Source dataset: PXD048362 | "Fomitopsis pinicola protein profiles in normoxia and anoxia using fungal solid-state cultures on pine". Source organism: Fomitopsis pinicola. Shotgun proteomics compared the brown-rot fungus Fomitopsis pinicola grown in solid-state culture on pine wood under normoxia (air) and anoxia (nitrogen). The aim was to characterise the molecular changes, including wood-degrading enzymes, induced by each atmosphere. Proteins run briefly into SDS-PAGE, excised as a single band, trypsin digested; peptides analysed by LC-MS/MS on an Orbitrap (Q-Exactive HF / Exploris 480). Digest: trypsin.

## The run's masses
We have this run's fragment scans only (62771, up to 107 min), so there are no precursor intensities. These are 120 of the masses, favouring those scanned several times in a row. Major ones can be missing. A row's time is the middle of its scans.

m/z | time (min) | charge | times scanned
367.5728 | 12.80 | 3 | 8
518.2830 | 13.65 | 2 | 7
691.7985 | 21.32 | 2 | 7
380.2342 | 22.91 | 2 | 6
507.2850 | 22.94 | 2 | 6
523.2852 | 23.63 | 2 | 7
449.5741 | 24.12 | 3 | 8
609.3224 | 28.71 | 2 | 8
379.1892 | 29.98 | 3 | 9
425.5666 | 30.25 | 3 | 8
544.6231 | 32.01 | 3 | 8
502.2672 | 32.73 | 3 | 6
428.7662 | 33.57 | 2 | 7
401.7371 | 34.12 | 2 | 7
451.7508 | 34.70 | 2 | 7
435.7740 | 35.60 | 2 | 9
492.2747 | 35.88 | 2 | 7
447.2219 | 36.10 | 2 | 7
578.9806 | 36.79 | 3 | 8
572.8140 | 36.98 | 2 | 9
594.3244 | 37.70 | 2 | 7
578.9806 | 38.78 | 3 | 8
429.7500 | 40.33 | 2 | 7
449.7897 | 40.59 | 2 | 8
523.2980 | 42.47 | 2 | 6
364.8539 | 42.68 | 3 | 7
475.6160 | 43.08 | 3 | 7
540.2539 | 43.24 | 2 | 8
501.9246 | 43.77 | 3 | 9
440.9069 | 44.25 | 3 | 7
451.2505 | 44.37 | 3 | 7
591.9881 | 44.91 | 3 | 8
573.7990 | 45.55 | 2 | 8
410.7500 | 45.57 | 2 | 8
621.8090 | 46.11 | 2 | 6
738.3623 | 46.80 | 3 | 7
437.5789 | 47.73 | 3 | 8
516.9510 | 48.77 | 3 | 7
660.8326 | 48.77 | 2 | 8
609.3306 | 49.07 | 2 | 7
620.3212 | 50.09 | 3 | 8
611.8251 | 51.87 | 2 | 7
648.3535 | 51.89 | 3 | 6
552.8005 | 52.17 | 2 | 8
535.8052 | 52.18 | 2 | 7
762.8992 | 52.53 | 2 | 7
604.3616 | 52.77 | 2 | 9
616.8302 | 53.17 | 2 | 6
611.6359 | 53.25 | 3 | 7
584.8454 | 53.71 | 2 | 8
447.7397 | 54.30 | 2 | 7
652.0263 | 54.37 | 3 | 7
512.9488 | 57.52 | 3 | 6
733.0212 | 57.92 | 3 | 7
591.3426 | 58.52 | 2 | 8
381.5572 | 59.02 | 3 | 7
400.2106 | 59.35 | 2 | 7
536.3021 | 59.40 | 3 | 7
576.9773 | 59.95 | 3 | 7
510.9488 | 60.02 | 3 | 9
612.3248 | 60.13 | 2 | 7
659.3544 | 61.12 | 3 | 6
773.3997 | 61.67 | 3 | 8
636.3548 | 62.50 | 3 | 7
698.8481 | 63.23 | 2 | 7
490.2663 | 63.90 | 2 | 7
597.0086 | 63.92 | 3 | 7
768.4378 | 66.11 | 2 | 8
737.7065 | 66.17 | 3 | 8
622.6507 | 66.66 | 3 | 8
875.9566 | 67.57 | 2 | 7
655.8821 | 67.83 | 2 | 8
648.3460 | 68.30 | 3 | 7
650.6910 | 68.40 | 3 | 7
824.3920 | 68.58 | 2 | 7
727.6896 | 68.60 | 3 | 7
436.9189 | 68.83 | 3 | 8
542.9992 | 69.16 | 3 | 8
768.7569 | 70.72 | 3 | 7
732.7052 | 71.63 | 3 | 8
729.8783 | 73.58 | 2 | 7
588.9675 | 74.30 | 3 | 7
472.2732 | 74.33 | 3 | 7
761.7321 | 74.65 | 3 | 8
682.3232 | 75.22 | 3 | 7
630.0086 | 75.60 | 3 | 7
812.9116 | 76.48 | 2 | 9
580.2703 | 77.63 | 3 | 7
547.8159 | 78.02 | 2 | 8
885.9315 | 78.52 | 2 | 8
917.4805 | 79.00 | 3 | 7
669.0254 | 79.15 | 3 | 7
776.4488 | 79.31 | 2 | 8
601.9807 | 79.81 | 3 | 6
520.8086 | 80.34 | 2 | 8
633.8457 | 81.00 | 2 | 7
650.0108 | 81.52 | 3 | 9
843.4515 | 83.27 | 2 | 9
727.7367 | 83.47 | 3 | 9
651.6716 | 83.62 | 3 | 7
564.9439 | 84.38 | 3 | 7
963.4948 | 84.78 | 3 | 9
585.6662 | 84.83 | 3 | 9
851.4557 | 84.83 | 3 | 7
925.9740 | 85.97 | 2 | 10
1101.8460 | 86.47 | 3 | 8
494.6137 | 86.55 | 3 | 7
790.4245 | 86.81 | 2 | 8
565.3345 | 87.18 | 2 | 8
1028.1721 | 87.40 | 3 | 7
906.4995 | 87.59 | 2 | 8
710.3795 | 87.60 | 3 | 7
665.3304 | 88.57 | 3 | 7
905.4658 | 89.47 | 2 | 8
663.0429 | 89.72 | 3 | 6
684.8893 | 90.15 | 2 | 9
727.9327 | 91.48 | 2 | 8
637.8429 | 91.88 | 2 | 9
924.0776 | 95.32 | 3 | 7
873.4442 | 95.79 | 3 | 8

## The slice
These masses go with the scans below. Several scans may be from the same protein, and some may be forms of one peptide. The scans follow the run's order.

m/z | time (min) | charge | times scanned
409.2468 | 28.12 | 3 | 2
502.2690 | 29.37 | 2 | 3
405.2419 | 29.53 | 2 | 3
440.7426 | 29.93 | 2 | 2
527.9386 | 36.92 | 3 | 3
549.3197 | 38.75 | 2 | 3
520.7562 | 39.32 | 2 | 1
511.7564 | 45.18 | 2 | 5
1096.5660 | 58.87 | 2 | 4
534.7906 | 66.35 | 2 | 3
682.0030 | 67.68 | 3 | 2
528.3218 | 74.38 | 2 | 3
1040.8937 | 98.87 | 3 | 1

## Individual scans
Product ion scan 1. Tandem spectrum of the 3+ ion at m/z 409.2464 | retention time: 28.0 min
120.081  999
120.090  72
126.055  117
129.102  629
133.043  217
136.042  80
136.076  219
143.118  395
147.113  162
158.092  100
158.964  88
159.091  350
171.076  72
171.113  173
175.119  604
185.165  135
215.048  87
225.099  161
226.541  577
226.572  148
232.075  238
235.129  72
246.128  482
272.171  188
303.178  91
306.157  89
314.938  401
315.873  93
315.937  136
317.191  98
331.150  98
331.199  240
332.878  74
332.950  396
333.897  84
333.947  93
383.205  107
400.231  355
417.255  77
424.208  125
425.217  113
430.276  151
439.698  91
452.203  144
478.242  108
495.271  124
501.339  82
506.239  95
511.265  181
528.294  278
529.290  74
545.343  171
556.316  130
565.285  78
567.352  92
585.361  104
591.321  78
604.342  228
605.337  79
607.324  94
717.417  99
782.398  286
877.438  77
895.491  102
Top hit: KLLETLQQPR
ID confidence: 0.90
Source protein: Glutathione S-transferase C-terminal-like protein (FOMPIDRAFT_160129, S8ENV8, Fomitopsis schrenkii)
Peak identities: 175.12 [y1]; 272.17 [y2]; 400.23 [y3]; 528.29 [y4]; 585.36 [b5]; 158.09 [y1-NH3]; 383.21 [y3-NH3]; 511.27 [y4-NH3]; 567.35 [b5-H2O]

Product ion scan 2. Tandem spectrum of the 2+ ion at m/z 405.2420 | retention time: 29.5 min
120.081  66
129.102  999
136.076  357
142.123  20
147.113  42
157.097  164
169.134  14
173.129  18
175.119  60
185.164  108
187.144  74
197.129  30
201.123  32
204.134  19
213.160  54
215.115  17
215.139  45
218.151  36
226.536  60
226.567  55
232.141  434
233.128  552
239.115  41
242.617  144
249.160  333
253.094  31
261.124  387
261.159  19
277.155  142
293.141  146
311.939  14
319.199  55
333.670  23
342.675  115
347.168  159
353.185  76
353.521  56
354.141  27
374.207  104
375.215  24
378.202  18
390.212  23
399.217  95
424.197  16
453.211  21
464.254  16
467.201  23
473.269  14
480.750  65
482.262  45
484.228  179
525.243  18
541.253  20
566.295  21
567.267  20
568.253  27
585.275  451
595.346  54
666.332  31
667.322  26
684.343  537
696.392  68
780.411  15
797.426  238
Top hit: ITLYTAK
ID confidence: 0.90
Source protein: Glutathione S-transferase C-terminal-like protein (FOMPIDRAFT_160129, S8ENV8, Fomitopsis schrenkii)
Peak identities: 147.11 [y1]; 218.15 [y2]; 319.20 [y3]; 482.26 [y4]; 595.35 [y5]; 696.39 [y6]; 215.14 [b2]; 129.10 [y1-H2O]; 201.12 [y2-NH3]; 464.25 [y4-H2O]; 197.13 [b2-H2O]; 187.14 [a2]; 136.08 [immonium Y]
Likely co-fragmented peptide: GVPYIVTHDGR/3 at m/z 405.22, with 157.10 [b2]; 175.12 [y1]; 232.14 [y2]; 347.17 [y3]; 484.23 [y4]; 585.28 [y5]; 684.34 [y6]; 797.43 [y7]

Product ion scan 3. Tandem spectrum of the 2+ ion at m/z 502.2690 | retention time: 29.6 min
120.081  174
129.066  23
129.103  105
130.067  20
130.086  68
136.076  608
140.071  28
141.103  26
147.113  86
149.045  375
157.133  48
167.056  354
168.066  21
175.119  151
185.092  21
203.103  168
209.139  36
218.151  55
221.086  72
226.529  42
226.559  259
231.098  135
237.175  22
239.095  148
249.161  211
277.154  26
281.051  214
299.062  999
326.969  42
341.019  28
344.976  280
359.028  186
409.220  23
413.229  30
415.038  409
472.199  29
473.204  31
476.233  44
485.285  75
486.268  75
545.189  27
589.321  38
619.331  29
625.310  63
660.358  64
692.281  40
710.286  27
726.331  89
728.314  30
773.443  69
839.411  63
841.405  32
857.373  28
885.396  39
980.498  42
Top hit: TEIALEEAK
ID confidence: 0.90
Source protein: Glutathione S-transferase C-terminal-like protein (FOMPIDRAFT_160129, S8ENV8, Fomitopsis schrenkii)
Peak identities: 147.11 [y1]; 218.15 [y2]; 476.23 [y4]; 589.32 [y5]; 660.36 [y6]; 773.44 [y7]; 231.10 [b2]; 129.10 [y1-H2O]; 130.09 [y1-NH3]; 839.41 [b8-H2O]; 203.10 [a2]

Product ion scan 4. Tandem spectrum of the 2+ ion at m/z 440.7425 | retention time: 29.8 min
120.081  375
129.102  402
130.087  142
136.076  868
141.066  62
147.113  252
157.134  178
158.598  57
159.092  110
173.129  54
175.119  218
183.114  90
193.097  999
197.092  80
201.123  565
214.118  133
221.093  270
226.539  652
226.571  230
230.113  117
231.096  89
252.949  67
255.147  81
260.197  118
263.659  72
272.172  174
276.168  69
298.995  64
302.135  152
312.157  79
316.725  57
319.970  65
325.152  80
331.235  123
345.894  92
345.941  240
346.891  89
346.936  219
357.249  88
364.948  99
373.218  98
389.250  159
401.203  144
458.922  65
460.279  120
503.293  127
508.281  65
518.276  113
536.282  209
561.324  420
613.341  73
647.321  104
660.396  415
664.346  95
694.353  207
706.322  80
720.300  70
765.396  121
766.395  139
Top hit: GYVTEALK
ID confidence: 0.99
Source protein: Glutathione S-transferase C-terminal-like protein (FOMPIDRAFT_160129, S8ENV8, Fomitopsis schrenkii)
Peak identities: 147.11 [y1]; 260.20 [y2]; 331.24 [y3]; 460.28 [y4]; 561.32 [y5]; 660.40 [y6]; 221.09 [b2]; 129.10 [y1-H2O]; 130.09 [y1-NH3]; 193.10 [a2]; 302.14 [int(TEA)]; 401.20 [int(VTEA)]; 136.08 [immonium Y]

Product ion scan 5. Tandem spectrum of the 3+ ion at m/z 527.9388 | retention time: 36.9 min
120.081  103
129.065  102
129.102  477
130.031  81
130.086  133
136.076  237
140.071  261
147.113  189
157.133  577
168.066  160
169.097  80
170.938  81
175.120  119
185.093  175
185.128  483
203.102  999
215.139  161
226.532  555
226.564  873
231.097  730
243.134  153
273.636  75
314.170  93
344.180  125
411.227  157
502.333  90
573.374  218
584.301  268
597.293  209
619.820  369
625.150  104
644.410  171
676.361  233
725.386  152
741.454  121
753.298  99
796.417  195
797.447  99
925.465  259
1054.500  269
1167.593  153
Compared with scan 3, the neutral mass is about 578.27 Da heavier. The peaks in common include scan 3's b2 and y1. Shifted by that mass: that scan's y2 to 796.42 (y7 here), y4 to 1054.50 (y9 here), y5 to 1167.59 (y10 here).
Top hit: TEIALEEAKADYTK
ID confidence: 0.99
Source protein: Glutathione S-transferase C-terminal-like protein (FOMPIDRAFT_160129, S8ENV8, Fomitopsis schrenkii)
Peak identities: 147.11 [y1]; 411.23 [y3]; 597.29 [y5]; 725.39 [y6]; 796.42 [y7]; 925.47 [y8]; 1054.50 [y9]; 1167.59 [y10]; 584.30 [y10 2+]; 619.82 [y11 2+]; 676.36 [y12 2+]; 231.10 [b2]; 344.18 [b3]; 129.10 [y1-H2O]; 130.09 [y1-NH3]; 203.10 [a2]; 157.13 [int(IA-CO)]; 185.13 [int(IA)]; 215.14 [int(EI-CO)]; 243.13 [int(EI)]; 314.17 [int(EIA)]; 136.08 [immonium Y]

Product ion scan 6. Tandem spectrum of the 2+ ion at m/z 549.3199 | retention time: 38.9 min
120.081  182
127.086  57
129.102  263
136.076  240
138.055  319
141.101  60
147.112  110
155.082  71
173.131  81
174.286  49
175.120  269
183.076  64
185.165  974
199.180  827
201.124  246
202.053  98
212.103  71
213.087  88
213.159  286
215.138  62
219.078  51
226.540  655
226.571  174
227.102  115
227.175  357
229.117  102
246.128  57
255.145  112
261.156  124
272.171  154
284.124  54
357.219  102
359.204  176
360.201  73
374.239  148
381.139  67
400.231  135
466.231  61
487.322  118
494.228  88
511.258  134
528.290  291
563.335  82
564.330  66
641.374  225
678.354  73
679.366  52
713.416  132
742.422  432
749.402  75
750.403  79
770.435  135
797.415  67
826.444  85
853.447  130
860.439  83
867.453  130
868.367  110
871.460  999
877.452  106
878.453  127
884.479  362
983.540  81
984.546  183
Against scan 1, the neutral mass is about 128.09 Da lighter. Shared peaks include that scan's y1, y2, y3 and y4.
Top hit: LLETLQQPR
ID confidence: 0.99
Source protein: Glutathione S-transferase C-terminal-like protein (FOMPIDRAFT_160129, S8ENV8, Fomitopsis schrenkii)
Peak identities: 175.12 [y1]; 272.17 [y2]; 400.23 [y3]; 528.29 [y4]; 641.37 [y5]; 742.42 [y6]; 871.46 [y7]; 984.55 [y8]; 227.18 [b2]; 255.15 [y2-NH3]; 853.45 [y7-H2O]; 199.18 [a2]

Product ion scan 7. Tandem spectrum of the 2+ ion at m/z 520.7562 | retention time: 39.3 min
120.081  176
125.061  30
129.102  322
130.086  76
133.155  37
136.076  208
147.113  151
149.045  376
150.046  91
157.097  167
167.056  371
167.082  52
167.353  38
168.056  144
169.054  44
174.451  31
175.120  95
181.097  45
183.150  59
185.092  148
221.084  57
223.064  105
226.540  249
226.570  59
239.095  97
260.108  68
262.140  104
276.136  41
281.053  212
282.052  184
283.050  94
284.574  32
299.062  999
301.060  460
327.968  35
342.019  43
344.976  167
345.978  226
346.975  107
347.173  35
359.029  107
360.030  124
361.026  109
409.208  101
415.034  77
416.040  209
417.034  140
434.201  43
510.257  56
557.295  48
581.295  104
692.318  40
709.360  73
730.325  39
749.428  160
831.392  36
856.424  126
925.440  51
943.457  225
Top hit: PSFQATFDK
ID confidence: 0.99
Source protein: Glutathione S-transferase C-terminal-like protein (FOMPIDRAFT_160129, S8ENV8, Fomitopsis schrenkii)
Peak identities: 147.11 [y1]; 262.14 [y2]; 409.21 [y3]; 510.26 [y4]; 581.30 [y5]; 709.36 [y6]; 856.42 [y7]; 943.46 [y8]; 185.09 [b2]; 129.10 [y1-H2O]; 130.09 [y1-NH3]; 692.32 [y6-NH3]; 925.44 [y8-H2O]; 167.08 [b2-H2O]; 157.10 [a2]; 347.17 [int(FQA)]; 120.08 [immonium F]

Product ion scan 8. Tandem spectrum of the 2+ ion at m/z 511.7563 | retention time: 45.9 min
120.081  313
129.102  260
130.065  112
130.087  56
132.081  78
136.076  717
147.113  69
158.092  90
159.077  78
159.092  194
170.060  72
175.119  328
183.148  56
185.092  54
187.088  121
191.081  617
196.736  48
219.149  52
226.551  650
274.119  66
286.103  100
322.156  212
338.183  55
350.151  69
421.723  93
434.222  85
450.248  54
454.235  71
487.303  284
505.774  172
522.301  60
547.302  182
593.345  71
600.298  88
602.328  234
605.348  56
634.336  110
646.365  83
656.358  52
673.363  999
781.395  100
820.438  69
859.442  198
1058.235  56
Top hit: YWADLQAR
ID confidence: 0.99
Source protein: Glutathione S-transferase C-terminal-like protein (FOMPIDRAFT_160129, S8ENV8, Fomitopsis schrenkii)
Peak identities: 175.12 [y1]; 487.30 [y4]; 602.33 [y5]; 673.36 [y6]; 859.44 [y7]; 350.15 [b2]; 158.09 [y1-NH3]; 322.16 [a2]; 136.08 [immonium Y]; 159.09 [immonium W]

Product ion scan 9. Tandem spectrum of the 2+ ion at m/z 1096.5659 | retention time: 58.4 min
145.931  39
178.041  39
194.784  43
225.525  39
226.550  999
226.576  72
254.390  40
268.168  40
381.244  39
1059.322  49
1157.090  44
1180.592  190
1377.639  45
Top hit: VPAIAYGGPSVPPDQPSPESVK
ID confidence: 0.60
Source protein: Glutathione S-transferase C-terminal-like protein (FOMPIDRAFT_160129, S8ENV8, Fomitopsis schrenkii), if the peptide is right
Peak identities: 1180.59 [y11]; 268.17 [b3]; 381.24 [b4]

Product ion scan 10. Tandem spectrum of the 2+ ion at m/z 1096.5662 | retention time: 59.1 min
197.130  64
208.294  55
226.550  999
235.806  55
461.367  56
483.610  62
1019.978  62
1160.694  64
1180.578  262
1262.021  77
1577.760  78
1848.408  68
Top hit: VPAIAYGGPSVPPDQPSPESVK
ID confidence: 0.60
Source protein: Glutathione S-transferase C-terminal-like protein (FOMPIDRAFT_160129, S8ENV8, Fomitopsis schrenkii), if the peptide is right
Peak identities: 1180.58 [y11]; 1577.76 [y16]; 197.13 [b2]

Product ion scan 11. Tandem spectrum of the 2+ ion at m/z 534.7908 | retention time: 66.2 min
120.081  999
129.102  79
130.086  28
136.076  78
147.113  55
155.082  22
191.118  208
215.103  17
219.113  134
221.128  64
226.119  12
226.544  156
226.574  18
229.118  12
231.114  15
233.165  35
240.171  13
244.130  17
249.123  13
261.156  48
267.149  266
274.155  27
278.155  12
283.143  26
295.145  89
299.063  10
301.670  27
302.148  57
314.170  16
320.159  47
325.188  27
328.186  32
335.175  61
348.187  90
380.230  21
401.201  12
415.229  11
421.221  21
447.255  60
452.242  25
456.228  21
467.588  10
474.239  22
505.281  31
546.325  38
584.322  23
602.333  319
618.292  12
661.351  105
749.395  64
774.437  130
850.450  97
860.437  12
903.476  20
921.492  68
Top hit: FFIDVVSNK
ID confidence: 0.99
Source protein: Glutathione S-transferase C-terminal-like protein (FOMPIDRAFT_160129, S8ENV8, Fomitopsis schrenkii)
Peak identities: 147.11 [y1]; 261.16 [y2]; 348.19 [y3]; 447.26 [y4]; 546.33 [y5]; 661.35 [y6]; 774.44 [y7]; 921.49 [y8]; 295.15 [b2]; 129.10 [y1-H2O]; 130.09 [y1-NH3]; 244.13 [y2-NH3]; 452.24 [y8-H2O 2+]; 267.15 [a2]; 380.23 [a3]; 215.10 [int(DV)]; 229.12 [int(ID)]; 314.17 [int(DVV)]; 328.19 [int(IDV)]; 401.20 [int(DVVS)]; 120.08 [immonium F]
Likely co-fragmented peptide: FATFPGIGMK/2 at m/z 534.78, with 219.11 [b2]; 278.16 [y2]; 320.16 [b3]; 335.18 [y3]; 505.28 [y5]; 602.33 [y6]; 850.45 [y8]

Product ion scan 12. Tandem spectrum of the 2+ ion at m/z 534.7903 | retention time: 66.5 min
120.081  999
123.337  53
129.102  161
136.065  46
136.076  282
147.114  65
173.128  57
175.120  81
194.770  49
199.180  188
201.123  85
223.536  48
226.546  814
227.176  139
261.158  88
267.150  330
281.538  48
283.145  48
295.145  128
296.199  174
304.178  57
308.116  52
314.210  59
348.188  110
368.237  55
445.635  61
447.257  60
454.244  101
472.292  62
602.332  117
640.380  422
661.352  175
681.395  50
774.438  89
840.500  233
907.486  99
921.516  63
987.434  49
The same precursor as scan 11 and at about the same time. Recurring here: that scan's b2, y1, y2, y3, y4, y6 and y7.
Top hit: FFIDVVSNK
ID confidence: 0.99
Source protein: Glutathione S-transferase C-terminal-like protein (FOMPIDRAFT_160129, S8ENV8, Fomitopsis schrenkii)
Peak identities: 147.11 [y1]; 261.16 [y2]; 348.19 [y3]; 447.26 [y4]; 661.35 [y6]; 774.44 [y7]; 921.52 [y8]; 295.15 [b2]; 129.10 [y1-H2O]; 267.15 [a2]; 120.08 [immonium F]

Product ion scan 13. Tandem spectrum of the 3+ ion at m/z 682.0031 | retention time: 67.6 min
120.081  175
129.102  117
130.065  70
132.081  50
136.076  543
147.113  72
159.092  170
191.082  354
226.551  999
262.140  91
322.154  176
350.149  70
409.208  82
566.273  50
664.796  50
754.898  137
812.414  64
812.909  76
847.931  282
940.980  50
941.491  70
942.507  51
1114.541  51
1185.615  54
Against scan 7, this peptide measures about 1003.49 Da heavier. The peaks in common include scan 7's y1, y2 and y3.
Top hit: YWADLQARPSFQATFDK
ID confidence: 0.90
Source protein: Glutathione S-transferase C-terminal-like protein (FOMPIDRAFT_160129, S8ENV8, Fomitopsis schrenkii)
Peak identities: 147.11 [y1]; 262.14 [y2]; 409.21 [y3]; 754.90 [y13 2+]; 812.41 [y14 2+]; 847.93 [y15 2+]; 940.98 [y16 2+]; 350.15 [b2]; 129.10 [y1-H2O]; 322.15 [a2]; 120.08 [immonium F]; 136.08 [immonium Y]; 159.09 [immonium W]; 812.91 [y14 2+ iso1]

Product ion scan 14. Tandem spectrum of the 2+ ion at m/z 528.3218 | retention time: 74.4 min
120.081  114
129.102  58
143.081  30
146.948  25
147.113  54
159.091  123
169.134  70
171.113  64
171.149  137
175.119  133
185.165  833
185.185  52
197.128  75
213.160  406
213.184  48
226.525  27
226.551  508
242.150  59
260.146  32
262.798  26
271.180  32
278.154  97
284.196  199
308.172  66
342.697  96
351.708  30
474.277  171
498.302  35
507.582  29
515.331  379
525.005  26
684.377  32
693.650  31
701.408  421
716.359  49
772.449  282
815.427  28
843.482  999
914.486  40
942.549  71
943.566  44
Top hit: LVAAWGGLLR
ID confidence: 0.99
Source protein: Glutathione S-transferase C-terminal-like protein (FOMPIDRAFT_160129, S8ENV8, Fomitopsis schrenkii)
Peak identities: 175.12 [y1]; 515.33 [y5]; 701.41 [y6]; 772.45 [y7]; 843.48 [y8]; 942.55 [y9]; 213.16 [b2]; 284.20 [b3]; 498.30 [y5-NH3]; 684.38 [y6-NH3]; 342.70 [y6-NH3 2+]; 185.17 [a2]; 143.08 [int(AA)]; 171.11 [int(VA)]; 242.15 [int(VAA)]; 159.09 [immonium W]

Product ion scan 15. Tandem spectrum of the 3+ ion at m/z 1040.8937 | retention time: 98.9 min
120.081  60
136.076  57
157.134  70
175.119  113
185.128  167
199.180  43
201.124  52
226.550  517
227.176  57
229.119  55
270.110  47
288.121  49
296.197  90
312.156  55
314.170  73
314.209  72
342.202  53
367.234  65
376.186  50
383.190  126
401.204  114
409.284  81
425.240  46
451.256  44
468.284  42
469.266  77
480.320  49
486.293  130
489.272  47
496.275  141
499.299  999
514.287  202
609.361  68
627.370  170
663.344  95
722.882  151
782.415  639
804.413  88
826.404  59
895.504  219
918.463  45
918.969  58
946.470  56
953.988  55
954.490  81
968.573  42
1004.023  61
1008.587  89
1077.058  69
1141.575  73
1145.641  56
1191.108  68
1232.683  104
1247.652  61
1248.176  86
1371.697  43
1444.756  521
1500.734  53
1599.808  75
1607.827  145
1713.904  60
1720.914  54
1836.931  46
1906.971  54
Top hit: LAESLILVEFVADLYPDSHLLPADPVQR
ID confidence: 0.99
Source protein: Glutathione S-transferase C-terminal-like protein (FOMPIDRAFT_160129, S8ENV8, Fomitopsis schrenkii)
Peak identities: 175.12 [y1]; 499.30 [y4]; 782.42 [y7]; 895.50 [y8]; 1008.59 [y9]; 1145.64 [y10]; 1232.68 [y11]; 1444.76 [y13]; 722.88 [y13 2+]; 1607.83 [y14]; 804.41 [y14 2+]; 1720.91 [y15]; 918.46 [y16 2+]; 1906.97 [y17]; 953.99 [y17 2+]; 1077.06 [y19 2+]; 1141.58 [y20 2+]; 1191.11 [y21 2+]; 1247.65 [y22 2+]; 185.13 [b2]; 314.17 [b3]; 401.20 [b4]; 514.29 [b5]; 627.37 [b6]; 968.57 [b9]; 383.19 [b4-H2O]; 496.28 [b5-H2O]; 609.36 [b6-H2O]; 157.13 [a2]; 486.29 [a5]; 199.18 [int(LI-CO)]; 201.12 [int(SL)]; 227.18 [int(LI)]; 229.12 [int(VE)]; 270.11 [int(AES-H2O)]; 288.12 [int(AES)]; 296.20 [int(SLI-H2O)]; 312.16 [int(DPV)]; 314.21 [int(SLI)]; 342.20 [int(LVE)]; 376.19 [int(VEF)]; 489.27 [int(LVEF)]; 663.34 [int(PDSHLL)]; 120.08 [immonium F]; 136.08 [immonium Y]; 918.97 [y16 2+ iso1]; 954.49 [y17 2+ iso1]

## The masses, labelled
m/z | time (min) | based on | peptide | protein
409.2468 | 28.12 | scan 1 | KLLETLQQPR | Glutathione S-transferase C-terminal-like protein (S8ENV8)
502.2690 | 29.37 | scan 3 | TEIALEEAK | Glutathione S-transferase C-terminal-like protein (S8ENV8)
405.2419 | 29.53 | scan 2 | ITLYTAK | Glutathione S-transferase C-terminal-like protein (S8ENV8)
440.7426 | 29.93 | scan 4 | GYVTEALK | Glutathione S-transferase C-terminal-like protein (S8ENV8)
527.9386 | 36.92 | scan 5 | TEIALEEAKADYTK | Glutathione S-transferase C-terminal-like protein (S8ENV8)
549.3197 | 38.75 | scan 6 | LLETLQQPR | Glutathione S-transferase C-terminal-like protein (S8ENV8)
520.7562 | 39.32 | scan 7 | PSFQATFDK | Glutathione S-transferase C-terminal-like protein (S8ENV8)
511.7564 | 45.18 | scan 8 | YWADLQAR | Glutathione S-transferase C-terminal-like protein (S8ENV8)
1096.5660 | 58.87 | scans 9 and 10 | VPAIAYGGPSVPPDQPSPESVK (uncertain) | Glutathione S-transferase C-terminal-like protein (S8ENV8), if the peptide is right
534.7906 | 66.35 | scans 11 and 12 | FFIDVVSNK | Glutathione S-transferase C-terminal-like protein (S8ENV8)
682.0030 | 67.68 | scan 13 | YWADLQARPSFQATFDK | Glutathione S-transferase C-terminal-like protein (S8ENV8)
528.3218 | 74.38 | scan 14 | LVAAWGGLLR | Glutathione S-transferase C-terminal-like protein (S8ENV8)
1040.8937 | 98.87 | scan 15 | LAESLILVEFVADLYPDSHLLPADPVQR | Glutathione S-transferase C-terminal-like protein (S8ENV8)

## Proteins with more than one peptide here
- Scans 1, 2, 3, 4, 5, 6, 7, 8, 11, 12, 13, 14 and 15: 12 peptides of Glutathione S-transferase C-terminal-like protein (FOMPIDRAFT_160129, S8ENV8, Fomitopsis schrenkii). These scans cover residues 5-11, 19-32, 76-103, 108-126, 189-198 and 205-229 of its 237 residues. Scans 9 and 10 may belong here too.